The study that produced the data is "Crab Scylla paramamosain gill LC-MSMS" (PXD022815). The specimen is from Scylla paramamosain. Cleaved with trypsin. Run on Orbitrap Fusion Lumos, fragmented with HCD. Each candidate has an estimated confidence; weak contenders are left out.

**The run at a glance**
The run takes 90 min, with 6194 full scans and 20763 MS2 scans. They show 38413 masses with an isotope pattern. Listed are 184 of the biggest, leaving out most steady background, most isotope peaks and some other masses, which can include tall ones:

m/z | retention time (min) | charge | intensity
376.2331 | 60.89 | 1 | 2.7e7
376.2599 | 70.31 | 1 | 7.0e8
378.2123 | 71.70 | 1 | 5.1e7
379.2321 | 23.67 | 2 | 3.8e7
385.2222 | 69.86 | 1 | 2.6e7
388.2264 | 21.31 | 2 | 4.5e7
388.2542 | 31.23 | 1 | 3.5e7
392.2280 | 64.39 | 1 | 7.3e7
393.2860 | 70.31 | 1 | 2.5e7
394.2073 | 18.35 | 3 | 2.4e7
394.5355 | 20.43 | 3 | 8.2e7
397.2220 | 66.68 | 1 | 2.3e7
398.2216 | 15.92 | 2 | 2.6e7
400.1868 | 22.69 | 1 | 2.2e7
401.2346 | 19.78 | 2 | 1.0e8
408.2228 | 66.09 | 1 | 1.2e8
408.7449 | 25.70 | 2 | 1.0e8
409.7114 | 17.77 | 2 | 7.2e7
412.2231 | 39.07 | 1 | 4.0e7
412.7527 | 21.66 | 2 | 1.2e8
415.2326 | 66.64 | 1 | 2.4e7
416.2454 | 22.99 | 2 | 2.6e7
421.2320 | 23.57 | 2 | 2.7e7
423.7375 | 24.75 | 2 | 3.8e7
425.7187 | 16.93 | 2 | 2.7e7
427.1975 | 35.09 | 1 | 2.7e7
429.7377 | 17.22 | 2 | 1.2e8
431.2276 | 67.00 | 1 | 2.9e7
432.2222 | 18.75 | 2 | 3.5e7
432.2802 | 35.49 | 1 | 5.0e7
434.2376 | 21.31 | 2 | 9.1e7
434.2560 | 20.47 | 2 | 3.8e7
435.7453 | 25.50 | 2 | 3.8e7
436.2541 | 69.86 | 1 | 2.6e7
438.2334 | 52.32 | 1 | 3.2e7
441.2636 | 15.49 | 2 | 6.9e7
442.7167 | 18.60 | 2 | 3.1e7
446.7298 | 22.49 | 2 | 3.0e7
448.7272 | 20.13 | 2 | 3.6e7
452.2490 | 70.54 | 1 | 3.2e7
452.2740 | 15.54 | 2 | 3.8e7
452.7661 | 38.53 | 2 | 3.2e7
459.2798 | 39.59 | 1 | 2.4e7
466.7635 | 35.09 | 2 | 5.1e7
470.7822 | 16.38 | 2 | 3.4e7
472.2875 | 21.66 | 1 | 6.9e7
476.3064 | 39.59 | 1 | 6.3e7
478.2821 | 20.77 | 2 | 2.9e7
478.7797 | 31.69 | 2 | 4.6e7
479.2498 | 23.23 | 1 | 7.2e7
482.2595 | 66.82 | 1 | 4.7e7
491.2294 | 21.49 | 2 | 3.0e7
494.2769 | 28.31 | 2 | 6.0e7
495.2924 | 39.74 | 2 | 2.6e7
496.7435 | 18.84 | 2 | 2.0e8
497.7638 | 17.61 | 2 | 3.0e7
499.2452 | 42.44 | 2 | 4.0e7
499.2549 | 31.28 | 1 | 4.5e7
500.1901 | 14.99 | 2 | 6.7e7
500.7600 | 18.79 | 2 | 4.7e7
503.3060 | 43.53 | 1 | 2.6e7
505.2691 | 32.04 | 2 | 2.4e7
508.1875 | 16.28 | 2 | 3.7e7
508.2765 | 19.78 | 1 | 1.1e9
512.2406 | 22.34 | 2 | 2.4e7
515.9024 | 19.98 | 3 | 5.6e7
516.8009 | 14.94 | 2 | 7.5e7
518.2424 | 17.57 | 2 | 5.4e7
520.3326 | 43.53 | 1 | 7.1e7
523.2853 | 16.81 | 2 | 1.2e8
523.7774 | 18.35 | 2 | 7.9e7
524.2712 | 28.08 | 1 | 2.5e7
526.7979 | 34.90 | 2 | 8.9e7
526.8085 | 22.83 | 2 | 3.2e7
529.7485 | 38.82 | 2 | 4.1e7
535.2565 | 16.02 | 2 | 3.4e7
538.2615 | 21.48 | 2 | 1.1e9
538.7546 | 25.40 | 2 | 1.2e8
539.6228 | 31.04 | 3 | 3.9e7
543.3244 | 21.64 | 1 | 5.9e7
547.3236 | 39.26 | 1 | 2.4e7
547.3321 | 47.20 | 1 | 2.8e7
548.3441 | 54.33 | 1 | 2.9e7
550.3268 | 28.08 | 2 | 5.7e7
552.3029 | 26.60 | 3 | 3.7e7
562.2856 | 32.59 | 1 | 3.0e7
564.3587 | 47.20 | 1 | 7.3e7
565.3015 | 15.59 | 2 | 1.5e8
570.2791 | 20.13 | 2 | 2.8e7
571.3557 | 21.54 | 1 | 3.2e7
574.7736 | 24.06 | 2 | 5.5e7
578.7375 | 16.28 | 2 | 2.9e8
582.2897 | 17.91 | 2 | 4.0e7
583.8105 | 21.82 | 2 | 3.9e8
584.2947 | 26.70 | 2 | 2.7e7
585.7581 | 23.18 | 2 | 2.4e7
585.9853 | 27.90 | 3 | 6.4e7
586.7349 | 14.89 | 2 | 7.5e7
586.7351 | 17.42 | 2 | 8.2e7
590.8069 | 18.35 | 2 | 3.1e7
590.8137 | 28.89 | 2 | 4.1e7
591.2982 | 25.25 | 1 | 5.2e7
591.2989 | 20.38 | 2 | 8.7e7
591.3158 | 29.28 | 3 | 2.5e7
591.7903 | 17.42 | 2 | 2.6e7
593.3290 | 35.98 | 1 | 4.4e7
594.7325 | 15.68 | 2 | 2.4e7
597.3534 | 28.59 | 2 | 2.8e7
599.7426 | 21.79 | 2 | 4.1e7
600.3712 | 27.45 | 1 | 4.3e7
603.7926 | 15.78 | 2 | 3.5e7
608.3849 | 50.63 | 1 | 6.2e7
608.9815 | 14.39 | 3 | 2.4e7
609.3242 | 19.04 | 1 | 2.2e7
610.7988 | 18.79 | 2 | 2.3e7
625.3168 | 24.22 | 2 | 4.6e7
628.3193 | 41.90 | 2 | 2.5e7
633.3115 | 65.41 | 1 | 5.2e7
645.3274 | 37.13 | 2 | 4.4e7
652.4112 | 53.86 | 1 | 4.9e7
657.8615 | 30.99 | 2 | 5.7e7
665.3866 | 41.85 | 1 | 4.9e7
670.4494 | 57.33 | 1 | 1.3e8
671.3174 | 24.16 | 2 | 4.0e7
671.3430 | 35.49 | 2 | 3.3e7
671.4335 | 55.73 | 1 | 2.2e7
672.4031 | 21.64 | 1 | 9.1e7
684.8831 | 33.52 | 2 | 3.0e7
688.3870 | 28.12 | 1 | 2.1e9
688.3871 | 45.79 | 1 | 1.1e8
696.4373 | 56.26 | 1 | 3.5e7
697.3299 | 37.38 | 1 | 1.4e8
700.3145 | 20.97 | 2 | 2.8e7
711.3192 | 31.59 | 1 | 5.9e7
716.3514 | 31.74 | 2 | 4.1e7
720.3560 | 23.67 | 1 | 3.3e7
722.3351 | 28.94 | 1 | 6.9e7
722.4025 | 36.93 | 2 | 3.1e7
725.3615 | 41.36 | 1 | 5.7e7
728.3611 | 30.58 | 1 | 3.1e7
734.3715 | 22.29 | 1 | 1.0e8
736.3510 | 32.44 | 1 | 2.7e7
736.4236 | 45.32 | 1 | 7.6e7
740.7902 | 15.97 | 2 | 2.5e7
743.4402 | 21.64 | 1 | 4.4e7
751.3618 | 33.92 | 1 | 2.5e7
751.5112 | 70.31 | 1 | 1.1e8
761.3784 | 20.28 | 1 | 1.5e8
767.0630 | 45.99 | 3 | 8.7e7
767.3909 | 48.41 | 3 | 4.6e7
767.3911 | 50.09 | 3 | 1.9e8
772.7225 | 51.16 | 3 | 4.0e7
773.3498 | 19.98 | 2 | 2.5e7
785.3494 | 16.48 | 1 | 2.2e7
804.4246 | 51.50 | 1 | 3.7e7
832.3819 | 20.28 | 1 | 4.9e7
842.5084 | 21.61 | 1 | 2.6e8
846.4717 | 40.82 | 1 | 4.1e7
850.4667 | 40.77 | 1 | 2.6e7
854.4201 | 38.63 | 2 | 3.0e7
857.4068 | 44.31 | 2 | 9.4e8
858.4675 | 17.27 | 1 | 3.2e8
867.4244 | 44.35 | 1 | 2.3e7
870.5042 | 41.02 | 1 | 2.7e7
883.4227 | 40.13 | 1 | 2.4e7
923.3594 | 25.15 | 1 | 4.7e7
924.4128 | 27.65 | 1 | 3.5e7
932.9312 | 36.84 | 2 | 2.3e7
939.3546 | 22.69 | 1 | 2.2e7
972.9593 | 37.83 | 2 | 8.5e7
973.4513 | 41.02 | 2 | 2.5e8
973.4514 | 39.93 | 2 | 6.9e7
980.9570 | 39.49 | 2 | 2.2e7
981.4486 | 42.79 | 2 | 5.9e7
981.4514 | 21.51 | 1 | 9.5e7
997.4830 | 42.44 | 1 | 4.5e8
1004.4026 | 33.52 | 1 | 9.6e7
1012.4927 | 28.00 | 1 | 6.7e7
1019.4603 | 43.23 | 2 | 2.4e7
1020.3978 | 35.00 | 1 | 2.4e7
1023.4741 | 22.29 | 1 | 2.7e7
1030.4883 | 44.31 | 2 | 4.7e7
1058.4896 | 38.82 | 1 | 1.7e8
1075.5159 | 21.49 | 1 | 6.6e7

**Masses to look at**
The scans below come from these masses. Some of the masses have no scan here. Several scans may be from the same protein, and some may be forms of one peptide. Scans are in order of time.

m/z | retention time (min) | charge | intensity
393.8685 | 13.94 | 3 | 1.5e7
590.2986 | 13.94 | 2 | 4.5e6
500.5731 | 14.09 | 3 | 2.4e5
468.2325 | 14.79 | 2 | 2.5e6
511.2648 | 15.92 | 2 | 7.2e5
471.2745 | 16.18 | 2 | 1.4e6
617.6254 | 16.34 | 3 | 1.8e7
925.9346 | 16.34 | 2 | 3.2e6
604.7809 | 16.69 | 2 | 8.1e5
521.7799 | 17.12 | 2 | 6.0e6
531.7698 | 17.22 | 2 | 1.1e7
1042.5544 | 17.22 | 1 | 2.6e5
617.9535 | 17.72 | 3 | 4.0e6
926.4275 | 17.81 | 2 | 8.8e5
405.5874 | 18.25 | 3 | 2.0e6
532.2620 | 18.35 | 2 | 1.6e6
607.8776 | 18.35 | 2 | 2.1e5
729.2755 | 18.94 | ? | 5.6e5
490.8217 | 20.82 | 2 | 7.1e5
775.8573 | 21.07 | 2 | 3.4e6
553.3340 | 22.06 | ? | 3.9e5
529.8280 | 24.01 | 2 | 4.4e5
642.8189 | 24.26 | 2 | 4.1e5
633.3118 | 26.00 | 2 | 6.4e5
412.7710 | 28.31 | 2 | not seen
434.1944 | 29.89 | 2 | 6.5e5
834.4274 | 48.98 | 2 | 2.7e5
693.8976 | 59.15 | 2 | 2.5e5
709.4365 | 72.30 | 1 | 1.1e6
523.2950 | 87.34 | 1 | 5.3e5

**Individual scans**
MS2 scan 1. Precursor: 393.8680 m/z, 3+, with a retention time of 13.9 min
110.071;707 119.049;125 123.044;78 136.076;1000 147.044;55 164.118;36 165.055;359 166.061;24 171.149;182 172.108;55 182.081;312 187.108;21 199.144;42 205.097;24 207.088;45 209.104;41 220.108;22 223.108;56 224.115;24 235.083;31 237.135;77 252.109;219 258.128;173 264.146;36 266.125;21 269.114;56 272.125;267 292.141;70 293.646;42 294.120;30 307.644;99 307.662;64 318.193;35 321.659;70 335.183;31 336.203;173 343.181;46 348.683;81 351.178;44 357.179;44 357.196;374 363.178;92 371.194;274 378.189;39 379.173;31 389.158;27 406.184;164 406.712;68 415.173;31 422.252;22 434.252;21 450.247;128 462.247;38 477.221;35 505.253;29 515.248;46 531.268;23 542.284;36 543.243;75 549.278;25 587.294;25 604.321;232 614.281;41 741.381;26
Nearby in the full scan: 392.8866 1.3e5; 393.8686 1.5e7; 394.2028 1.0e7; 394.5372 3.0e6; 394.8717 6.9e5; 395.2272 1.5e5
Interpreted peaks:
y1 +Y: 182.081
y2 +S: 269.114
b2 +VV: 199.144
b3 +H: 336.203
b4 +N: 450.247
b6 +PG: 604.321
b7 +H: 741.381
b7 2+: 371.194
b8 2+ +A: 406.712
b3-H2O: 318.193
b6-NH3: 587.294
a2: 171.149
a4: 422.252
internal-VS: 187.108
internal-HA: 209.104
internal-HN-CO: 224.115
internal-VH: 237.135
internal-HN: 252.109
internal-GHA: 266.125
internal-PGH: 292.141
internal-VHN: 351.178
internal-PGHA: 363.178
internal-HNPG: 406.184
internal-PGHAV: 462.247
internal-PGHAVS: 549.278
immonium H: 110.071
immonium Y: 136.076
Plausible peptides:
#1 VVHNPGHAVSY	99%
From: Cuticle protein 6 (O3P69_007025, A0AAW0V197)

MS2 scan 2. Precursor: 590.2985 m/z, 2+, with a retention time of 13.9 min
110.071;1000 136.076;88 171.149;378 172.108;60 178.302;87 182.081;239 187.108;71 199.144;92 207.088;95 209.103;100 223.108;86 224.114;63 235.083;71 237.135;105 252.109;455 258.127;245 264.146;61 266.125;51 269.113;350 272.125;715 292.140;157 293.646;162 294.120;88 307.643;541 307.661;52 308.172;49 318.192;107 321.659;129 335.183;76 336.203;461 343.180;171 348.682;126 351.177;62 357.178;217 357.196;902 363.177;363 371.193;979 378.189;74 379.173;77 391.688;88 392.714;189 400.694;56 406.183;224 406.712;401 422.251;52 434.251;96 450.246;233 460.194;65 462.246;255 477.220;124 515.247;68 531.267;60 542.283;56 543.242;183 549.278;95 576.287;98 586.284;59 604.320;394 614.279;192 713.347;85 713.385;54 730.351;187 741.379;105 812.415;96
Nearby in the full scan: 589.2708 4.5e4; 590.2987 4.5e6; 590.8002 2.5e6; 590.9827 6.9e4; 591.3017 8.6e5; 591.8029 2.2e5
Same neutral mass as scan 1, in a different charge state and at about the same time. The peaks in common include that scan's b3, b4, b6, b7, b7 2+, b8 2+, y1 and y2.
Interpreted peaks:
y1 +Y: 182.081
y2 +S: 269.113
y7: 730.351
b2 +VV: 199.144
b3 +H: 336.203
b4 +N: 450.246
b6 +PG: 604.320
b7 +H: 741.379
b7 2+: 371.193
b8 +A: 812.415
b8 2+: 406.712
b3-H2O: 318.192
a2: 171.149
a4: 422.251
a7: 713.385
internal-VS: 187.108
internal-HA: 209.103
internal-HN-CO: 224.114
internal-VH: 237.135
internal-HN: 252.109
internal-GHA: 266.125
internal-PGH: 292.140
internal-HAV: 308.172
internal-VHN: 351.177
internal-PGHA: 363.177
internal-HNPG: 406.183
internal-PGHAV: 462.246
internal-PGHAVS: 549.278
immonium H: 110.071
immonium Y: 136.076
Plausible peptides:
#1 VVHNPGHAVSY	99%
From: Cuticle protein 6 (O3P69_007025, A0AAW0V197)

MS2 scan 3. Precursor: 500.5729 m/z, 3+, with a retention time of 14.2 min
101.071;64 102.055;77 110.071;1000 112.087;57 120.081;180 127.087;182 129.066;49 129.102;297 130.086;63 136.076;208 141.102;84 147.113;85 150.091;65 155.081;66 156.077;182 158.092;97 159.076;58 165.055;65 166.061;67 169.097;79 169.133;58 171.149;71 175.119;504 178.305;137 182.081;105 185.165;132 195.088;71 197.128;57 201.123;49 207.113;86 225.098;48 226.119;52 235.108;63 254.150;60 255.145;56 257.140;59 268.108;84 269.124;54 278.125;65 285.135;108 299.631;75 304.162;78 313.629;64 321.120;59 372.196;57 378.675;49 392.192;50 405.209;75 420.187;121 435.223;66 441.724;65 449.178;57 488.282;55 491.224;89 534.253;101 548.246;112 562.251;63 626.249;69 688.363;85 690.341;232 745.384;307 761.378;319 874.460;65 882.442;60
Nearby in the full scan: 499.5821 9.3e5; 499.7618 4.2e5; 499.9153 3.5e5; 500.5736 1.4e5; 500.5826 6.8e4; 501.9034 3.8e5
Interpreted peaks:
y1 +R: 175.119
y2 +E: 304.162
y3 +T: 405.209
y4 +E: 534.253
y6 +GV: 690.341
y7 +A: 761.378
y8 +L: 874.460
b2 +FH: 285.135
b5 +GM[Oxidation]H: 626.249
b5 2+: 313.629
y1-NH3: 158.092
b5-CH4SO: 562.251
a2: 257.140
internal-AG-CO: 101.071
internal-AG: 129.066
internal-HG: 195.088
immonium E: 102.055
immonium H: 110.071
immonium R-NH3: 112.087
immonium F: 120.081
Plausible peptides:
#1 FHGM[Oxidation]HLAGVETER	98%
From: C-type lectin domain-containing protein (O3P69_014624, A0AAW0TZB2)

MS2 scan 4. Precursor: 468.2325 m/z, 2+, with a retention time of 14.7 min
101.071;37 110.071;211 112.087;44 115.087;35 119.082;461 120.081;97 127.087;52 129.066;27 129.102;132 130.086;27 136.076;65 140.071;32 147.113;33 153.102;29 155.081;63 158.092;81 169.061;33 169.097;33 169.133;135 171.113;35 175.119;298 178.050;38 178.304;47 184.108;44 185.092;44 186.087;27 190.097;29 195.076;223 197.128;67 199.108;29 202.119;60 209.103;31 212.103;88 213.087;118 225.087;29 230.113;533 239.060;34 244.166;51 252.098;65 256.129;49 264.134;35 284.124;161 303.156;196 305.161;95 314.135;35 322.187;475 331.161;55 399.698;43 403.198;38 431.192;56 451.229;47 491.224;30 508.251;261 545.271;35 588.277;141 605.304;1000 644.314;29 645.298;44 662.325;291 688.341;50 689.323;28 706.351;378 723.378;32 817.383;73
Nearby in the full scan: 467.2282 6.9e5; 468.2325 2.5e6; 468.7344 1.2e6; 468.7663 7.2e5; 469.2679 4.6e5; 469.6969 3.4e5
Interpreted peaks:
y1 +R: 175.119
y2 +F: 322.187
y3 +E: 451.229
y4 +G: 508.251
y5 +P: 605.304
y5 2+: 303.156
y6 +T: 706.351
b2 +TQ: 230.113
b3 +T: 331.161
y1-NH3: 158.092
y2-NH3: 305.161
y4-NH3: 491.224
y5-NH3: 588.277
y6-H2O: 688.341
y6-NH3: 689.323
y7-NH3: 817.383
b2-H2O: 212.103
b2-NH3: 213.087
b3-NH3: 314.135
a2: 202.119
internal-PG-CO: 127.087
internal-PG: 155.081
internal-TP-CO: 171.113
internal-TP: 199.108
internal-TPG: 256.129
internal-PGE: 284.124
internal-PGEF: 431.192
immonium Q: 101.071
immonium R-NH3: 112.087
immonium F: 120.081
Plausible peptides:
#1 TQTPGEFR	99%
From: Tyrosinase copper-binding domain-containing protein (O3P69_004987, A0AAW0UCQ1)

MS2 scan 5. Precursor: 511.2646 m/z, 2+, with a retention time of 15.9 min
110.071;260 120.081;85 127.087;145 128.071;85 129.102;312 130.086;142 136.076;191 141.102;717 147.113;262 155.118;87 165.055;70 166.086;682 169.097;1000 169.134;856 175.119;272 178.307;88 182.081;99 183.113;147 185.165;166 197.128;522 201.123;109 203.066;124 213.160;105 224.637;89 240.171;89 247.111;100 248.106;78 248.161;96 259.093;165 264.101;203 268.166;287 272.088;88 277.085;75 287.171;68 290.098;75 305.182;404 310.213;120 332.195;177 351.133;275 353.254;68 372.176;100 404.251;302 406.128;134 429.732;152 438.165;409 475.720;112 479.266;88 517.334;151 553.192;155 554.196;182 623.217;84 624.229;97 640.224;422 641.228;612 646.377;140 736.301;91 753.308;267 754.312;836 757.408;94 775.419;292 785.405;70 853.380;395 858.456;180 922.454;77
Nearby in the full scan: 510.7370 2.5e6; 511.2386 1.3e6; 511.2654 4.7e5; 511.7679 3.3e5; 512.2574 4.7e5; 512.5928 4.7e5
Interpreted peaks:
y1 +K: 147.113
y2 +T: 248.161
y3 +G: 305.182
y4 +V: 404.251
y5 +I: 517.334
y6 +E: 646.377
y7 +E: 775.419
y8 +M[Oxidation]: 922.454
b2 +VM[Oxidation]: 247.111
y1-H2O: 129.102
y1-NH3: 130.086
y3-H2O: 287.171
y7-H2O: 757.408
y8-CH4SO: 858.456
b2-CH4SO: 183.113
p-CH4SO 2+: 479.266
Plausible peptides:
#1 VM[Oxidation]EEIVGTK	90%
From: Carboxypeptidase (O3P69_005946, A0AAW0U4V9)

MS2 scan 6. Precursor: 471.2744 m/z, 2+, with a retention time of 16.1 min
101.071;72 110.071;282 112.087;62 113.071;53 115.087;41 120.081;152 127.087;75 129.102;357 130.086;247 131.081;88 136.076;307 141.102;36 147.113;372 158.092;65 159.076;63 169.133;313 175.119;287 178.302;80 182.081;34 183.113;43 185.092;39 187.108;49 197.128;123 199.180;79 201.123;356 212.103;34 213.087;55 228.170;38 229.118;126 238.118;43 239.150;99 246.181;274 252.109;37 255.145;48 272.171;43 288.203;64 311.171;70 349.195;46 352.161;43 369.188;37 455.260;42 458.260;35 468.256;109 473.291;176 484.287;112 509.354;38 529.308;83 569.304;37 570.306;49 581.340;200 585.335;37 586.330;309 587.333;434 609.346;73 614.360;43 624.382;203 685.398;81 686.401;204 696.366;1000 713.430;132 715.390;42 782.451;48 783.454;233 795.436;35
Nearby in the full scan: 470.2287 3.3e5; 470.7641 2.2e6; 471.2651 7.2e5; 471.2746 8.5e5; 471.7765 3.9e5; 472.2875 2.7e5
Interpreted peaks:
y1 +K: 147.113
y2 +V: 246.181
y4 +PD: 458.260
y5 +R: 614.360
y6 +V: 713.430
b2 +DL: 229.118
b4 +VR: 484.287
b5 +P: 581.340
b6 +D: 696.366
b7 +V: 795.436
y1-H2O: 129.102
y1-NH3: 130.086
y2-H2O: 228.170
a2: 201.123
internal-RPD: 369.188
internal-VRPD: 468.256
immonium R-NH3: 112.087
Plausible peptides:
#1 DLVRPDVK	99%
From: Globin domain-containing protein (O3P69_006934, A0AAW0U1K1)

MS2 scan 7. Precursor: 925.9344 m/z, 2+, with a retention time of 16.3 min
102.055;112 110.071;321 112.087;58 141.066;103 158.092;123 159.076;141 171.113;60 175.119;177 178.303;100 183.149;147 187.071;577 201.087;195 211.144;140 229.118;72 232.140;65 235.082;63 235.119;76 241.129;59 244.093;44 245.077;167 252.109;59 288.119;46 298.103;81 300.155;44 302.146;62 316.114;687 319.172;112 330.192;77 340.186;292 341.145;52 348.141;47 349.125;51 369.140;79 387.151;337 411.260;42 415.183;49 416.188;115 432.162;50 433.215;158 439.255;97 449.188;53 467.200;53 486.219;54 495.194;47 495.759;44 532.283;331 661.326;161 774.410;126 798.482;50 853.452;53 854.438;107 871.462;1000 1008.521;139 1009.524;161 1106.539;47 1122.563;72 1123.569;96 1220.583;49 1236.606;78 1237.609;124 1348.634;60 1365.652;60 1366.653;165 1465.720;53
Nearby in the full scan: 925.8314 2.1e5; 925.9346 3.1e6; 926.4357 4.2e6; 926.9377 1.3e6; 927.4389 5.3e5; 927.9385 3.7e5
Interpreted peaks:
y1 +R: 175.119
y2 +G: 232.140
y3 +S: 319.172
y4 +N: 433.215
y5 +V: 532.283
y6 +E: 661.326
y7 +L: 774.410
y8 +P: 871.462
y9 +H: 1008.521
y10 +N: 1122.563
y11 +N: 1236.606
y12 +E: 1365.652
b2 +AD: 187.071
b3 +E: 316.114
b4 +A: 387.151
b5 +V: 486.219
y1-NH3: 158.092
y3-NH3: 302.146
y4-NH3: 416.188
y8-H2O: 853.452
y8-NH3: 854.438
y9-H2O 2+: 495.759
y12-NH3: 1348.634
b3-H2O: 298.103
b4-H2O: 369.140
a2: 159.076
a3: 288.119
internal-AV: 171.113
internal-PL-CO: 183.149
internal-EA: 201.087
internal-PL: 211.144
internal-VE: 229.118
internal-HP: 235.119
internal-EN: 244.093
internal-DE: 245.077
internal-NH: 252.109
internal-EAV: 300.155
internal-PLE: 340.186
internal-DEAV: 415.183
internal-PLEV: 439.255
internal-ENNH: 495.194
immonium E: 102.055
immonium H: 110.071
immonium R-NH3: 112.087
y9 M+1: 1009.524
y10 M+1: 1123.569
Plausible peptides:
#1 ADEAVENNHPLEVNSGR	99%
From: Tyrosinase copper-binding domain-containing protein (O3P69_004987, A0AAW0UCQ1)

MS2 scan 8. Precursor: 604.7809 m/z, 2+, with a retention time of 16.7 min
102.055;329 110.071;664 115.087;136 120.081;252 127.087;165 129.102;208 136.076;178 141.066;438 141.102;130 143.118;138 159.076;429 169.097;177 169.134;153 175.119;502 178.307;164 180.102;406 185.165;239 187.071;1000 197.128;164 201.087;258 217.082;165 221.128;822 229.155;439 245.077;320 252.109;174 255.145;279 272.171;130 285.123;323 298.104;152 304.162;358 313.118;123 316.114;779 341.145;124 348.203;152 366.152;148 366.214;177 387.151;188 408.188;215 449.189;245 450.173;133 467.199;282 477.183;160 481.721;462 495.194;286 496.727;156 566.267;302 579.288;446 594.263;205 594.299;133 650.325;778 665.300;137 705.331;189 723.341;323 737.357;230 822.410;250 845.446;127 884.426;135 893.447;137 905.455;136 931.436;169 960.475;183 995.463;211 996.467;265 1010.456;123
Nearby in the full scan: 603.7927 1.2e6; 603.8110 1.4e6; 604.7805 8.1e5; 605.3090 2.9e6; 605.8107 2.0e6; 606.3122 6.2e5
Against scan 7, the neutral mass is about 642.31 Da lighter. The peaks in common include scan 7's b2, b3 and b4. Shifted by that mass: that scan's y8 to 229.155 (y2 here), y9 to 366.214 (y3 here), y11 to 594.299 (y5 here), y12 to 723.341 (y6 here).
Interpreted peaks:
y2 +PL: 229.155
y3 +H: 366.214
y5 +NN: 594.299
y6 +E: 723.341
y7 +V: 822.410
y8 +A: 893.447
b2 +AD: 187.071
b3 +E: 316.114
b4 +A: 387.151
y3-H2O: 348.203
y6-H2O: 705.331
b3-H2O: 298.104
a2: 159.076
internal-NNH: 366.152
internal-ENNH: 495.194
immonium E: 102.055
immonium H: 110.071
Plausible peptides:
#1 ADEAVENNHPL	99%
From: Tyrosinase copper-binding domain-containing protein (O3P69_004987, A0AAW0UCQ1)

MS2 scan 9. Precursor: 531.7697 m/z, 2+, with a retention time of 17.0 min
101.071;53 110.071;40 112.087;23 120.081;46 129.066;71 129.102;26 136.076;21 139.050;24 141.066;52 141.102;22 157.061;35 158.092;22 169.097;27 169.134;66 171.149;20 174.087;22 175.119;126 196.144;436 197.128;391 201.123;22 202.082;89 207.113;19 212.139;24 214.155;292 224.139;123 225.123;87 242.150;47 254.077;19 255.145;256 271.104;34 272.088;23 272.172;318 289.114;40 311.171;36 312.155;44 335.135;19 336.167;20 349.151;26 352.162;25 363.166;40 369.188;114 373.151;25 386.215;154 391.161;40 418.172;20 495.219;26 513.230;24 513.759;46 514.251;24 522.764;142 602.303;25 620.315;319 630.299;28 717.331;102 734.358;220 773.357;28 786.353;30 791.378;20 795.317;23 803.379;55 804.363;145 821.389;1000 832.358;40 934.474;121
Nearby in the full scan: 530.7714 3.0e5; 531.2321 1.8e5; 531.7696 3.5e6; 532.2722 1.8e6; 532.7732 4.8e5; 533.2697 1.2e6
Interpreted peaks:
y1 +R: 175.119
y2 +P: 272.172
y3 +N: 386.215
y5 +SF: 620.315
y6 +N: 734.358
y7 +S: 821.389
y8 +L: 934.474
b2 +QL: 242.150
y1-NH3: 158.092
y2-NH3: 255.145
y3-NH3: 369.188
y5-H2O: 602.303
y6-NH3: 717.331
y7-H2O: 803.379
y7-NH3: 804.363
b2-H2O: 224.139
b2-NH3: 225.123
b3-H2O: 311.171
b3-NH3: 312.155
b5-NH3: 513.230
b7-H2O: 773.357
a1: 101.071
a2: 214.155
p-H2O 2+: 522.764
internal-SN-CO: 174.087
internal-LS: 201.123
internal-SN: 202.082
internal-SNS-H2O: 271.104
internal-SNS: 289.114
internal-NSF: 349.151
immonium R-NH3: 112.087
immonium F: 120.081
Plausible peptides:
#1 QLSNSFNPR	99%
From: Tyrosinase copper-binding domain-containing protein (O3P69_004987, A0AAW0UCQ1)

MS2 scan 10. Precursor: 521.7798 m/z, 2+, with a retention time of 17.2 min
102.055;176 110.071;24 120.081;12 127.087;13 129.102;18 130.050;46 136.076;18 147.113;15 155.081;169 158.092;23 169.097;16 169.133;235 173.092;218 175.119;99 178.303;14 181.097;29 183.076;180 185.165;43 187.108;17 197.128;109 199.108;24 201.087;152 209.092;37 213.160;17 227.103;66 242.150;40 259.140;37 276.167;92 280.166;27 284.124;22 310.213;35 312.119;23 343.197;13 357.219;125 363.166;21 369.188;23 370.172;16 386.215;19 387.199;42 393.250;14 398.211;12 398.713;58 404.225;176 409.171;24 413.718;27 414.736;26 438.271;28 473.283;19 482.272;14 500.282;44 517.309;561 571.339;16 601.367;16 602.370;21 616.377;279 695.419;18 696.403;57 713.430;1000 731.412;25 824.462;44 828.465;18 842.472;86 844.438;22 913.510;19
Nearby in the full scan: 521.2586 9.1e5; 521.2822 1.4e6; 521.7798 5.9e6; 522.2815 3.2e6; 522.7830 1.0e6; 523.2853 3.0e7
Interpreted peaks:
y1 +R: 175.119
y2 +T: 276.167
y3 +Q: 404.225
y4 +L: 517.309
y5 +V: 616.377
y6 +P: 713.430
y6 2+: 357.219
y7 +E: 842.472
y8 +A: 913.510
b2 +EA: 201.087
y1-NH3: 158.092
y2-NH3: 259.140
y3-H2O: 386.215
y3-NH3: 387.199
y4-NH3: 500.282
y6-H2O: 695.419
y6-NH3: 696.403
y7-H2O: 824.462
b2-H2O: 183.076
b3-H2O: 312.119
b4-H2O: 409.171
a1: 102.055
a2: 173.092
internal-PV-CO: 169.133
internal-VL-CO: 185.165
internal-PV: 197.128
internal-EP-CO: 199.108
internal-EP-H2O: 209.092
internal-VL: 213.160
internal-EP: 227.103
internal-LQ: 242.150
internal-PVL: 310.213
internal-LQT: 343.197
internal-PVLQ: 438.271
Plausible peptides:
#1 EAEPVLQTR	99%
From: Globin domain-containing protein (O3P69_006934, A0AAW0U1K1)

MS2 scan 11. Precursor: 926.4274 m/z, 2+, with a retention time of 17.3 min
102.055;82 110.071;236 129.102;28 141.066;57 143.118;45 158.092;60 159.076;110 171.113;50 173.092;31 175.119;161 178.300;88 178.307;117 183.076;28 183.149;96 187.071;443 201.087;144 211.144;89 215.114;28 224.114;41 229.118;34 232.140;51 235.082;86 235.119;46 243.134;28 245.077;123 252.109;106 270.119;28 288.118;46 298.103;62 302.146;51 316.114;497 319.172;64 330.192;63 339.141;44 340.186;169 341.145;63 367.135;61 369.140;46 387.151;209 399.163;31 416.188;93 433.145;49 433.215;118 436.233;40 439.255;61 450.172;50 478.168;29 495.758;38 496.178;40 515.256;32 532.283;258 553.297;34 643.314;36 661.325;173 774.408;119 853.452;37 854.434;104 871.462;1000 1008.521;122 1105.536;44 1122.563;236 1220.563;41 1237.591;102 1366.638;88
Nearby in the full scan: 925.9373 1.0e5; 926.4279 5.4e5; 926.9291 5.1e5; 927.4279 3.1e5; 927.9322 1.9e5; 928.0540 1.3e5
Relative to scan 7, this peptide measures about 0.99 Da heavier. Recurring here: that scan's y3, y4, y5, y6, y7, y8, y9 and y10. Shifted by that mass: scan 7's y11 to 1237.591, y12 to 1366.638.
Interpreted peaks:
y1 +R: 175.119
y2 +G: 232.140
y3 +S: 319.172
y4 +N: 433.215
y5 +V: 532.283
y6 +E: 661.325
y7 +L: 774.408
y8 +P: 871.462
y8 2+: 436.233
y9 +H: 1008.521
y10 +N: 1122.563
y11 +N[Deamidated]: 1237.591
y12 +E: 1366.638
b2 +AD: 187.071
b3 +E: 316.114
b4 +A: 387.151
y1-NH3: 158.092
y2-NH3: 215.114
y3-NH3: 302.146
y4-NH3: 416.188
y5-NH3: 515.256
y6-H2O: 643.314
y8-H2O: 853.452
y8-NH3: 854.434
y9-H2O 2+: 495.758
y10-NH3: 1105.536
y11-NH3: 1220.563
b3-H2O: 298.103
b4-H2O: 369.140
a2: 159.076
a3: 288.118
internal-AV-CO: 143.118
internal-AV: 171.113
internal-EA-CO: 173.092
internal-EA-H2O: 183.076
internal-PL-CO: 183.149
internal-EA: 201.087
internal-PL: 211.144
internal-NH-CO: 224.114
internal-VE: 229.118
internal-HP: 235.119
internal-LE: 243.134
internal-DE: 245.077
internal-NH: 252.109
internal-PLE: 340.186
internal-N[Deamidated]NH: 367.135
internal-PLEV: 439.255
internal-EN[Deamidated]NH: 496.178
internal-PLEVN: 553.297
immonium E: 102.055
immonium H: 110.071
Plausible peptides:
#1 ADEAVEN[Deamidated]NHPLEVNSGR	98%
From: Tyrosinase copper-binding domain-containing protein (O3P69_004987, A0AAW0UCQ1)

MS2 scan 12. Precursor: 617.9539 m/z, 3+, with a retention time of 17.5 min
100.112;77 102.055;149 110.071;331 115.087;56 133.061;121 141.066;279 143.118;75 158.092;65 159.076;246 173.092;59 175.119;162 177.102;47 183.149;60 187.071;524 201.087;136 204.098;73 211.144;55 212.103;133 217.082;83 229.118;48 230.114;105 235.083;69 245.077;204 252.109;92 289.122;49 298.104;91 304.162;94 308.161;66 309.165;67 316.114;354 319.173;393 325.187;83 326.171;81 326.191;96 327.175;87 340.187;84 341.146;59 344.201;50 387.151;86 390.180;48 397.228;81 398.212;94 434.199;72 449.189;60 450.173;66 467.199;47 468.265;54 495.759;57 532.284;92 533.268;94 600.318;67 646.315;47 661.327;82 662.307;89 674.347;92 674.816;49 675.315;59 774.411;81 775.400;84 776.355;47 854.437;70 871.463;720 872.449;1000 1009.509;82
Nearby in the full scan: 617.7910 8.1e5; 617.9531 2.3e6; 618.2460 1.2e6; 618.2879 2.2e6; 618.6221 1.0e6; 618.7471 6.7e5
The same neutral mass as scan 11, in a different charge state and at about the same time. A modification may sit on another residue here, which would move the fragments between the two sites. Shared peaks include that scan's b2, b3, b4, y1 and y3.
Interpreted peaks:
y1 +R: 175.119
y3 +SG: 319.173
y4 +N[Deamidated]: 434.199
y5 +V: 533.268
y6 +E: 662.307
y7 +L: 775.400
y8 +P: 872.449
y9 +H: 1009.509
b2 +AD: 187.071
b3 +E: 316.114
b4 +A: 387.151
y1-NH3: 158.092
y8-H2O: 854.437
y12-H2O 2+: 674.816
y12-NH3 2+: 675.315
b3-H2O: 298.104
a2: 159.076
internal-EA-CO: 173.092
internal-PL-CO: 183.149
internal-EA: 201.087
internal-PL: 211.144
internal-DE-CO: 217.082
internal-VE: 229.118
internal-DE: 245.077
internal-NH: 252.109
internal-PLE: 340.187
immonium E: 102.055
immonium H: 110.071
Plausible peptides:
#1 ADEAVENNHPLEVN[Deamidated]SGR	98%
From: Tyrosinase copper-binding domain-containing protein (O3P69_004987, A0AAW0UCQ1)

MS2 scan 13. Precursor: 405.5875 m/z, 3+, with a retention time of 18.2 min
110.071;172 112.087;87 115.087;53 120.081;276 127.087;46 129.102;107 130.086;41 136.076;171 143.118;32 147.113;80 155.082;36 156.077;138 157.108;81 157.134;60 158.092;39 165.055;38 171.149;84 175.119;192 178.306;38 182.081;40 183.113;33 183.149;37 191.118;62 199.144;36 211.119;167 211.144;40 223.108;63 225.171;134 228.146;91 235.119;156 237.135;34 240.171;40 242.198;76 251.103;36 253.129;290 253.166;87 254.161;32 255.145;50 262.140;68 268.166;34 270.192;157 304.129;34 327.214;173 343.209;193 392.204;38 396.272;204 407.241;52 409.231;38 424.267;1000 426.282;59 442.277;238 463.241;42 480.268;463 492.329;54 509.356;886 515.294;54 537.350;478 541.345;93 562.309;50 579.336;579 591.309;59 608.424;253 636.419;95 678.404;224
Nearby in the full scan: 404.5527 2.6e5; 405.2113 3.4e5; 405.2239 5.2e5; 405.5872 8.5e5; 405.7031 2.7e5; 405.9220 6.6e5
Interpreted peaks:
y1 +H: 156.077
y2 +P: 253.129
y3 +R: 409.231
y4 +A: 480.268
y5 +V: 579.336
y6 +V: 678.404
b2 +RL: 270.192
b4 +PG: 424.267
b5 +I: 537.350
b6 +V: 636.419
y2-H2O: 235.119
y3-NH3: 392.204
y4-NH3: 463.241
y5-NH3: 562.309
b2-NH3: 253.166
b2-NH3 2+: 127.087
b3-H2O 2+: 175.119
b4-NH3: 407.241
a2: 242.198
a4: 396.272
a5: 509.356
a6: 608.424
internal-PG: 155.082
internal-VV-CO: 171.149
internal-LP-CO: 183.149
internal-VV: 199.144
internal-LP: 211.144
internal-AR: 228.146
internal-RP: 254.161
internal-LPG: 268.166
internal-VAR: 327.214
internal-VVAR: 426.282
immonium H: 110.071
immonium R-NH3: 112.087
Plausible peptides:
#1 RLPGIVVARPH	99%
From: Large ribosomal subunit protein eL34 (O3P69_016988, A0AAW0TWH5)

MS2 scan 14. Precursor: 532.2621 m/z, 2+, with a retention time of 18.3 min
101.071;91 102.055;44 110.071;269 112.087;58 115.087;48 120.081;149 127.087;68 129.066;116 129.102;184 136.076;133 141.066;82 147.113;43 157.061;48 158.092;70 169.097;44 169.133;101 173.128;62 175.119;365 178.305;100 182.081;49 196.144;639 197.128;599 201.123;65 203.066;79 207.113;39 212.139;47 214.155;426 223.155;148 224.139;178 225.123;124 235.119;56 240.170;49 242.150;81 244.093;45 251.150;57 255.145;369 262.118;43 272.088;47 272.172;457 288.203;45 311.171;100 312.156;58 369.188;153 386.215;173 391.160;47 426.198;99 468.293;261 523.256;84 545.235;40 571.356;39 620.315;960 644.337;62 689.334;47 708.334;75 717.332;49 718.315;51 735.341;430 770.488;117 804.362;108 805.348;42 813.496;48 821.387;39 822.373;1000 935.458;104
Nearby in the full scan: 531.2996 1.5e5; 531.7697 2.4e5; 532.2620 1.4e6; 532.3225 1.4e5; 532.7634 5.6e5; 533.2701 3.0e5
Relative to scan 9, the neutral mass is about 0.98 Da heavier. The peaks in common include that scan's b2, y1, y2, y3 and y5. Shifted by that mass: that scan's y6 to 735.341, y7 to 822.373, y8 to 935.458.
Interpreted peaks:
y1 +R: 175.119
y2 +P: 272.172
y3 +N: 386.215
y5 +SF: 620.315
y6 +N[Deamidated]: 735.341
y7 +S: 822.373
y8 +L: 935.458
b2 +QL: 242.150
y1-NH3: 158.092
y2-NH3: 255.145
y3-NH3: 369.188
y6-H2O: 717.332
y6-NH3: 718.315
y7-H2O: 804.362
y7-NH3: 805.348
b2-H2O: 224.139
b2-NH3: 225.123
b3-H2O: 311.171
b3-NH3: 312.156
b4-H2O: 426.198
a1: 101.071
a2: 214.155
p-H2O 2+: 523.256
internal-LS-CO: 173.128
internal-LS: 201.123
internal-SN[Deamidated]: 203.066
internal-FN: 262.118
immonium R-NH3: 112.087
immonium F: 120.081
Plausible peptides:
#1 QLSN[Deamidated]SFNPR	99%
From: Tyrosinase copper-binding domain-containing protein (O3P69_004987, A0AAW0UCQ1)

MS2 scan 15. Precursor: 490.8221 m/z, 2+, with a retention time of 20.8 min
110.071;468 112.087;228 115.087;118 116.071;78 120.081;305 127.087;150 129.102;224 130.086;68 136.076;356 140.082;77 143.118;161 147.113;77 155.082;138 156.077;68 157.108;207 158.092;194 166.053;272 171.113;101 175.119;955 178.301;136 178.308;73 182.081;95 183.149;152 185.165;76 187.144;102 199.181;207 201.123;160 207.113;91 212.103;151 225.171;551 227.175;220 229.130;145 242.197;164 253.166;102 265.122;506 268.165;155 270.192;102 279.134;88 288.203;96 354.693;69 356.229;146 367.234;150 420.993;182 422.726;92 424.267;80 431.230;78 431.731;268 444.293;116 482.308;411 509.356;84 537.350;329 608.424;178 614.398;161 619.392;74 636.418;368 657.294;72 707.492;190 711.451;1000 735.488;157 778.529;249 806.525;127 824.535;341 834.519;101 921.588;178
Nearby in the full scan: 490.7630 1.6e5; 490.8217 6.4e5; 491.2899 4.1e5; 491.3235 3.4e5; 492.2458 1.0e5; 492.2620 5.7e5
Relative to scan 13, the neutral mass is about 234.11 Da lighter. Shared peaks include scan 13's b2, b4, b5 and b6. Moved by the same mass: scan 13's y3 to 175.119 (y1 here), y6 to 444.293 (y4 here).
Interpreted peaks:
y1 +R: 175.119
y4 +VVA: 444.293
y6 +GI: 614.398
y7 +P: 711.451
y7 2+: 356.229
y8 +L: 824.535
b2 +RL: 270.192
b4 +PG: 424.267
b5 +I: 537.350
b6 +V: 636.418
b7 +V: 735.488
b8 +A: 806.525
y1-H2O: 157.108
y1-NH3: 158.092
y2-NH3: 229.130
b2-NH3: 253.166
b6-NH3: 619.392
a2: 242.197
a5: 509.356
a6: 608.424
a7: 707.492
a8: 778.529
p-NH3 2+: 482.308
internal-LPG: 268.165
internal-PGIV: 367.234
immonium R-NH3: 112.087
Plausible peptides:
#1 RLPGIVVAR	99%
From: Large ribosomal subunit protein eL34 (O3P69_016988, A0AAW0TWH5)

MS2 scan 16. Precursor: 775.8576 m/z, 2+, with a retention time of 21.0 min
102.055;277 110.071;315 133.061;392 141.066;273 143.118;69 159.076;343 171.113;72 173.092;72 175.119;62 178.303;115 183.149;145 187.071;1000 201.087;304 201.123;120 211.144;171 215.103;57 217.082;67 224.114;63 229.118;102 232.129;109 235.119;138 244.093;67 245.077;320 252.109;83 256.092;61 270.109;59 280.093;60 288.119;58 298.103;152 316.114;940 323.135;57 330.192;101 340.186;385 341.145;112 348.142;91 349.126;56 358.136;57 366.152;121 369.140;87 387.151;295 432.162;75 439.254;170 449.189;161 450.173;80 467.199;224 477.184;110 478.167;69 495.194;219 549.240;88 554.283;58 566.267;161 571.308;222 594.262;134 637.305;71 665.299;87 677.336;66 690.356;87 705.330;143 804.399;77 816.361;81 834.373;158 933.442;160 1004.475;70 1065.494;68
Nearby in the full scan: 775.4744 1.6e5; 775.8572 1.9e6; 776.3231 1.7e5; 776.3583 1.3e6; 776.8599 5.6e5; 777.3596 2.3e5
Relative to scan 7, this peptide measures about 300.15 Da lighter. Recurring here: scan 7's b2, b3 and b4. Shifted by that mass: that scan's y4 to 133.061 (y1 here), y5 to 232.129 (y2 here), y8 to 571.308 (y5 here), y12 to 1065.494 (y9 here).
Interpreted peaks:
y1 +N: 133.061
y2 +V: 232.129
y5 +PLE: 571.308
y9: 1065.494
b2 +AD: 187.071
b3 +E: 316.114
b4 +A: 387.151
y2-NH3: 215.103
y5-NH3: 554.283
y6-H2O: 690.356
y7-H2O: 804.399
b3-H2O: 298.103
b4-H2O: 369.140
a2: 159.076
a3: 288.119
internal-AV-CO: 143.118
internal-AV: 171.113
internal-EA-CO: 173.092
internal-PL-CO: 183.149
internal-EA: 201.087
internal-VE-CO: 201.123
internal-PL: 211.144
internal-DE-CO: 217.082
internal-NH-CO: 224.114
internal-VE: 229.118
internal-HP: 235.119
internal-EN: 244.093
internal-DE: 245.077
internal-NH: 252.109
internal-PLE: 340.186
internal-ENN: 358.136
internal-NNH: 366.152
internal-PLEV: 439.254
internal-ENNH: 495.194
immonium E: 102.055
immonium H: 110.071
Plausible peptides:
#1 ADEAVENNHPLEVN	99%
From: Tyrosinase copper-binding domain-containing protein (O3P69_004987, A0AAW0UCQ1)

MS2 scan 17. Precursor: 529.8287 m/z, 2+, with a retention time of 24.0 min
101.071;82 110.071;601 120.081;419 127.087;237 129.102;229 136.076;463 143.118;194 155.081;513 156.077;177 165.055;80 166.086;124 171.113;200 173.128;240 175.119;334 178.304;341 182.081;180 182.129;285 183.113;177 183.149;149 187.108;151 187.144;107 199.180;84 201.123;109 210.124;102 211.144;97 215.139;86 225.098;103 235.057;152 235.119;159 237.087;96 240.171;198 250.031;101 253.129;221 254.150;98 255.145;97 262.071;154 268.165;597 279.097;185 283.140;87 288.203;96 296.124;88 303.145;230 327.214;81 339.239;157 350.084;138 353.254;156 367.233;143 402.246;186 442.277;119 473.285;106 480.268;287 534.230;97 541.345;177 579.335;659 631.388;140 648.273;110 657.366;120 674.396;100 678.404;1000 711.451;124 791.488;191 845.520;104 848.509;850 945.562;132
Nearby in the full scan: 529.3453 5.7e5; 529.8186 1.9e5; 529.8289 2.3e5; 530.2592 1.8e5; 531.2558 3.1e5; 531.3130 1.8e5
Compared with scan 13, this peptide measures about 156.10 Da lighter. Recurring here: that scan's y1, y2, y4, y5 and y6. Moved by the same mass: that scan's b4 to 268.165 (b3 here).
Interpreted peaks:
y1 +H: 156.077
y2 +P: 253.129
y4 +AR: 480.268
y5 +V: 579.335
y6 +V: 678.404
y7 +I: 791.488
y8 +G: 848.509
y9 +P: 945.562
y9 2+: 473.285
b2 +LP: 211.144
b3 +G: 268.165
y2-H2O: 235.119
a2: 183.149
a3: 240.171
internal-VAR: 327.214
internal-PGIV: 367.233
immonium H: 110.071
Plausible peptides:
#1 LPGIVVARPH	99%
From: Large ribosomal subunit protein eL34 (O3P69_016988, A0AAW0TWH5)

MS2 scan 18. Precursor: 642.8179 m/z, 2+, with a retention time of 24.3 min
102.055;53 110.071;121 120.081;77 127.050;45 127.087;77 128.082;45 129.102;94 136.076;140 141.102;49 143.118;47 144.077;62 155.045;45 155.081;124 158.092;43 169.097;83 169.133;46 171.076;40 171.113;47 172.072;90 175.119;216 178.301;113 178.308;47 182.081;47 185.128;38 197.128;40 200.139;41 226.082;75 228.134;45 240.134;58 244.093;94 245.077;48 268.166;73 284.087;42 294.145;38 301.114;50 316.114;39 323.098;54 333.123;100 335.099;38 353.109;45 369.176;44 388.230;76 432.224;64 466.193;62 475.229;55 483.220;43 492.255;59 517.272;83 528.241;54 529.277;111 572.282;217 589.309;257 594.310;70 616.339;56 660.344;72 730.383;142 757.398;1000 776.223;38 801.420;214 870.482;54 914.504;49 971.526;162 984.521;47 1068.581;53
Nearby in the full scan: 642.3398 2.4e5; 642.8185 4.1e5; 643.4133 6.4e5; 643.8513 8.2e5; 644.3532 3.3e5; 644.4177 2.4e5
Interpreted peaks:
y1 +R: 175.119
y4 +PGY: 492.255
y5 +P: 589.309
y6 +A: 660.344
y7 +P: 757.398
y8 +L: 870.482
y9 +N: 984.521
b2 +GN: 172.072
b3 +E: 301.114
b5 +NL: 528.241
y1-NH3: 158.092
y4-NH3: 475.229
y5-NH3: 572.282
b2-NH3: 155.045
b3-NH3: 284.087
a2: 144.077
internal-PG-CO: 127.087
internal-PA-CO: 141.102
internal-PG: 155.081
internal-PA: 169.097
internal-NL-CO: 200.139
internal-NE-H2O: 226.082
internal-NL: 228.134
internal-NE: 244.093
immonium E: 102.055
immonium Y: 136.076
Plausible peptides:
#1 GNENLPAPPGYR	98%
From: ER membrane protein complex subunit 4 (O3P69_007350, A0AAW0V5D1)

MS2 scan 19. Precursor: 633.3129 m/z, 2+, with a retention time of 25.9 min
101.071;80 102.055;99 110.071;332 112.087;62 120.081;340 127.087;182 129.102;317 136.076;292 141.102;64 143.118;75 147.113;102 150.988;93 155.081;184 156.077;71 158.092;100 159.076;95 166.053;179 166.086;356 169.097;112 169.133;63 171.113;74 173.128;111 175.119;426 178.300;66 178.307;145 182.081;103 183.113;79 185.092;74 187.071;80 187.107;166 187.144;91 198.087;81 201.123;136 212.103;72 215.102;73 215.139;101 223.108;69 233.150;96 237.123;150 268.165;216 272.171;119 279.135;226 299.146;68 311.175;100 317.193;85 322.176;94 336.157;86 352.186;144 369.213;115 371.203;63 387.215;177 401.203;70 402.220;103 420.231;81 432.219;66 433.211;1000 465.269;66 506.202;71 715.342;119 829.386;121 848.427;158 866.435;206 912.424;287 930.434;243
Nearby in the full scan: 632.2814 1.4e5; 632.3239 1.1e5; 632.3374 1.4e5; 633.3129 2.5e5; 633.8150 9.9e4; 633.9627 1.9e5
Interpreted peaks:
y1 +F: 166.086
y2 +A: 237.123
b7: 715.342
b9 +GG: 829.386
b10 +T: 930.434
b10-CH4SO: 866.435
b10-H2O: 912.424
immonium F: 120.081
Plausible peptides:
#1 KPM[Oxidation]VGADGGTVAF	90%
From: Carboxypeptidase (O3P69_005946, A0AAW0U4V9)

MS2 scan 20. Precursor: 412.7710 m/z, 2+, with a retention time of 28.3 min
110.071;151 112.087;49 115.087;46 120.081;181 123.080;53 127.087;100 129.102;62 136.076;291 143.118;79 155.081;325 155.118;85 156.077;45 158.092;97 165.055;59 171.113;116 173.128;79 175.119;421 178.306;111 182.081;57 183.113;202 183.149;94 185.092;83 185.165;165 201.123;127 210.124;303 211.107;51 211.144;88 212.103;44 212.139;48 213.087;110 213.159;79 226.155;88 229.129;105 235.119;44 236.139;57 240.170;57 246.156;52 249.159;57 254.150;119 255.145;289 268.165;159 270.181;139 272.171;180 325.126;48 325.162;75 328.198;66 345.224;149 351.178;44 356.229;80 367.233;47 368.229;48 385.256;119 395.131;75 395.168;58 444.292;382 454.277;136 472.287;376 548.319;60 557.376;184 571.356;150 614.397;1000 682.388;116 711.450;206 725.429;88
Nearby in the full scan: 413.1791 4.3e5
Against scan 15, this peptide measures about 156.10 Da lighter. The peaks in common include scan 15's y1, y4, y6, y7 and y7 2+. Moved by the same mass: that scan's b4 to 268.165 (b3 here).
Interpreted peaks:
y1 +R: 175.119
y2 +A: 246.156
y3 +V: 345.224
y4 +V: 444.292
y5 +I: 557.376
y6 +G: 614.397
y7 +P: 711.450
y7 2+: 356.229
b2 +LP: 211.144
b3 +G: 268.165
y1-NH3: 158.092
y2-NH3: 229.129
y3-NH3: 328.198
a2: 183.149
a3: 240.170
internal-GIV: 270.181
internal-PGIV: 367.233
immonium R-NH3: 112.087
Plausible peptides:
#1 LPGIVVAR	99%
From: Large ribosomal subunit protein eL34 (O3P69_016988, A0AAW0TWH5)

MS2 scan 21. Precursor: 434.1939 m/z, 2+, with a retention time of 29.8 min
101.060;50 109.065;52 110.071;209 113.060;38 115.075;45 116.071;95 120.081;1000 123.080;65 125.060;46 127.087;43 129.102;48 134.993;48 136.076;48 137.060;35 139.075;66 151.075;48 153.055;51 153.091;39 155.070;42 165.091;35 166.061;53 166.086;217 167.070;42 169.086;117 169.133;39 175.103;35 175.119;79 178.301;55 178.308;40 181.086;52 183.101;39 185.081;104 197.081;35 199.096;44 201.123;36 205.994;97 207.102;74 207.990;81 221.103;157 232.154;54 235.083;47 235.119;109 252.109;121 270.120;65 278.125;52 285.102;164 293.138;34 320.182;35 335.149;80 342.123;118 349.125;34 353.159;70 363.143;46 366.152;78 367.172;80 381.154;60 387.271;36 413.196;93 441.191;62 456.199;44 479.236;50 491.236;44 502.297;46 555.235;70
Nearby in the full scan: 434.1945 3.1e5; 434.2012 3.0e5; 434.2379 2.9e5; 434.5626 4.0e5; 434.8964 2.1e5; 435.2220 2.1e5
Interpreted peaks:
y1 +F: 166.086
b2 +M[Oxidation]H: 285.102
b3 +G: 342.123
b4 +V: 441.191
b5 +N: 555.235
b2-CH4SO: 221.103
b3-CH4SO: 278.125
b5-CH4SO: 491.236
a4: 413.196
immonium H: 110.071
immonium F: 120.081
Plausible peptides:
#1 M[Oxidation]HGVNFF	98%
From: Globin domain-containing protein (O3P69_006934, A0AAW0U1K1)

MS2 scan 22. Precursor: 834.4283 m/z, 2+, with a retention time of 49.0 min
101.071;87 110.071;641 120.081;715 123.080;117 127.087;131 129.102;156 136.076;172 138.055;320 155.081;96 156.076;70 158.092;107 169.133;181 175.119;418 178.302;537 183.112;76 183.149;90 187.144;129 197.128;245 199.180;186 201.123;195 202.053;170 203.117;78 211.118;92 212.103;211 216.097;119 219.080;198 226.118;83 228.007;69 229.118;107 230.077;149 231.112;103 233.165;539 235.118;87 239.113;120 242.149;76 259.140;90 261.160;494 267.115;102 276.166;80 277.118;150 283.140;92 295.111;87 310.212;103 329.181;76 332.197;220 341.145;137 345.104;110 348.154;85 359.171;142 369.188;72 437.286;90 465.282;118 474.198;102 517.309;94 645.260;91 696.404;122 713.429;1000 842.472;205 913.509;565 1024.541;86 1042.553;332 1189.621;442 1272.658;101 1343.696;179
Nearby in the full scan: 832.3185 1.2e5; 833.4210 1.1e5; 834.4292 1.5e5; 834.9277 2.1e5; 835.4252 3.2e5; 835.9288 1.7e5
Relative to scan 10, this peptide measures about 625.30 Da heavier. The peaks in common include scan 10's y1, y2, y4, y6, y7 and y8.
Interpreted peaks:
y1 +R: 175.119
y2 +T: 276.166
y4 +LQ: 517.309
y6 +PV: 713.429
y7 +E: 842.472
y8 +A: 913.509
y9 +E: 1042.553
y10 +F: 1189.621
b2 +FL: 261.160
b3 +A: 332.197
y1-NH3: 158.092
y2-NH3: 259.140
y6-NH3: 696.404
y9-H2O: 1024.541
y11-CH4SO: 1272.658
y12-CH4SO: 1343.696
a2: 233.165
internal-PV-CO: 169.133
internal-PV: 197.128
internal-AM[Oxidation]: 219.080
internal-LQ: 242.149
internal-M[Oxidation]F-CO: 267.115
internal-FE: 277.118
internal-M[Oxidation]F: 295.111
internal-PVL: 310.212
internal-FEA: 348.154
immonium Q: 101.071
immonium F: 120.081
Plausible peptides:
#1 FLAM[Oxidation]FEAEPVLQTR	99%
From: Globin domain-containing protein (O3P69_006934, A0AAW0U1K1)

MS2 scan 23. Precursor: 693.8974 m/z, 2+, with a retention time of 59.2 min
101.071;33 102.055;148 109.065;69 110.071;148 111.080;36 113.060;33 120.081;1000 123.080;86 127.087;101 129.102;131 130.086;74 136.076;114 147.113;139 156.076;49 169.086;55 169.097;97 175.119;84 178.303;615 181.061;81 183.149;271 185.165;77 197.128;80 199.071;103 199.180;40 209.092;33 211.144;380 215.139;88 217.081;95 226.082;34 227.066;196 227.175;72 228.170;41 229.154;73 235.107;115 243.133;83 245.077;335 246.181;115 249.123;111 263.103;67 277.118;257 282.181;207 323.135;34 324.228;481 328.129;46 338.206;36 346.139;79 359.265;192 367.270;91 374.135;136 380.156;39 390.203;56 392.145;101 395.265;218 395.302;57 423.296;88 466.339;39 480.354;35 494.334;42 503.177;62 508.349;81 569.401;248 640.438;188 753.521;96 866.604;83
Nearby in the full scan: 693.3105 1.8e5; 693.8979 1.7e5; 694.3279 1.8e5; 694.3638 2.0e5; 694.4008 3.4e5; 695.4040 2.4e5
Interpreted peaks:
y1 +K: 147.113
y2 +V: 246.181
y3 +L: 359.265
y5 +PI: 569.401
y6 +A: 640.438
y7 +L: 753.521
y8 +L: 866.604
b2 +ED: 245.077
b3 +F: 392.145
y1-H2O: 129.102
y1-NH3: 130.086
y2-H2O: 228.170
y2-NH3: 229.154
b2-H2O: 227.066
b3-H2O: 374.135
b4-H2O: 503.177
a1: 102.055
a2: 217.081
internal-LAP: 282.181
internal-PIL: 324.228
internal-FEL: 390.203
internal-LLAP: 395.265
internal-PILV: 423.296
immonium F: 120.081
Plausible peptides:
#1 EDFELLAPILVK	99%
From: Globin domain-containing protein (O3P69_006934, A0AAW0U1K1)

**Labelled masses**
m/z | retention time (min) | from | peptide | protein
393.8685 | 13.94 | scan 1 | VVHNPGHAVSY | Cuticle protein 6 (A0AAW0V197)
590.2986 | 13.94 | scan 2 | VVHNPGHAVSY | Cuticle protein 6 (A0AAW0V197)
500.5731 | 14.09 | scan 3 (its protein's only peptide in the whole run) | FHGM[Oxidation]HLAGVETER | C-type lectin domain-containing protein (A0AAW0TZB2) (rests on one peptide)
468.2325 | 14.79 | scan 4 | TQTPGEFR | Tyrosinase copper-binding domain-containing protein (A0AAW0UCQ1)
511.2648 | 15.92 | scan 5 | VM[Oxidation]EEIVGTK | Carboxypeptidase (A0AAW0U4V9)
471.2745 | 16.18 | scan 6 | DLVRPDVK | Globin domain-containing protein (A0AAW0U1K1)
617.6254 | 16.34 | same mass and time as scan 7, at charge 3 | ADEAVENNHPLEVNSGR | Tyrosinase copper-binding domain-containing protein (A0AAW0UCQ1)
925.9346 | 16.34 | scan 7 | ADEAVENNHPLEVNSGR | Tyrosinase copper-binding domain-containing protein (A0AAW0UCQ1)
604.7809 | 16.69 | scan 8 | ADEAVENNHPL | Tyrosinase copper-binding domain-containing protein (A0AAW0UCQ1)
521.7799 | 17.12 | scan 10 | EAEPVLQTR | Globin domain-containing protein (A0AAW0U1K1)
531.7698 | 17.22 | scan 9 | QLSNSFNPR | Tyrosinase copper-binding domain-containing protein (A0AAW0UCQ1)
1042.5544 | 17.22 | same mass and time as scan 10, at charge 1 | EAEPVLQTR | Globin domain-containing protein (A0AAW0U1K1)
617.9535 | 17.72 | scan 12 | ADEAVENNHPLEVN[Deamidated]SGR | Tyrosinase copper-binding domain-containing protein (A0AAW0UCQ1)
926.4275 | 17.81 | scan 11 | ADEAVEN[Deamidated]NHPLEVNSGR | Tyrosinase copper-binding domain-containing protein (A0AAW0UCQ1)
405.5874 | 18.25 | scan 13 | RLPGIVVARPH | Large ribosomal subunit protein eL34 (A0AAW0TWH5)
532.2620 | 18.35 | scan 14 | QLSN[Deamidated]SFNPR | Tyrosinase copper-binding domain-containing protein (A0AAW0UCQ1)
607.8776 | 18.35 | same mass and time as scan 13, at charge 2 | RLPGIVVARPH | Large ribosomal subunit protein eL34 (A0AAW0TWH5)
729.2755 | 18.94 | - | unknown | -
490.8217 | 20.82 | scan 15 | RLPGIVVAR | Large ribosomal subunit protein eL34 (A0AAW0TWH5)
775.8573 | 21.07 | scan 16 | ADEAVENNHPLEVN | Tyrosinase copper-binding domain-containing protein (A0AAW0UCQ1)
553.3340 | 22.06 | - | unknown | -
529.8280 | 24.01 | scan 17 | LPGIVVARPH | Large ribosomal subunit protein eL34 (A0AAW0TWH5)
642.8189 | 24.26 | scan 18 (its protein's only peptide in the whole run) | GNENLPAPPGYR | ER membrane protein complex subunit 4 (A0AAW0V5D1) (rests on one peptide)
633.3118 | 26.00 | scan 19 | KPM[Oxidation]VGADGGTVAF | Carboxypeptidase (A0AAW0U4V9)
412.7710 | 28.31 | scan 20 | LPGIVVAR | Large ribosomal subunit protein eL34 (A0AAW0TWH5)
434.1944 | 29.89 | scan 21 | M[Oxidation]HGVNFF | Globin domain-containing protein (A0AAW0U1K1)
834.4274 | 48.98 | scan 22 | FLAM[Oxidation]FEAEPVLQTR | Globin domain-containing protein (A0AAW0U1K1)
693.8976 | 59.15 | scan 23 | EDFELLAPILVK | Globin domain-containing protein (A0AAW0U1K1)
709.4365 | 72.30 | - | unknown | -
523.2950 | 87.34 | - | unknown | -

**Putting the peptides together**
- Scans 4, 7, 8, 9, 11, 12, 14 and 16: 5 peptides of Tyrosinase copper-binding domain-containing protein (O3P69_004987, A0AAW0UCQ1). These scans cover residues 48-56, 176-183 and 553-569 of its 664 residues.
- Scans 5 and 19: 2 peptides of Carboxypeptidase (O3P69_005946, A0AAW0U4V9). These scans cover residues 374-386 and 416-424 of its 425 residues.
- Scans 6, 10, 21, 22 and 23: 5 peptides of Globin domain-containing protein (O3P69_006934, A0AAW0U1K1). These scans cover residues 55-82 and 143-154 of its 189 residues.
- Scans 13, 15, 17 and 20: 4 peptides of Large ribosomal subunit protein eL34 (O3P69_016988, A0AAW0TWH5). These scans cover residues 90-100 of its 155 residues.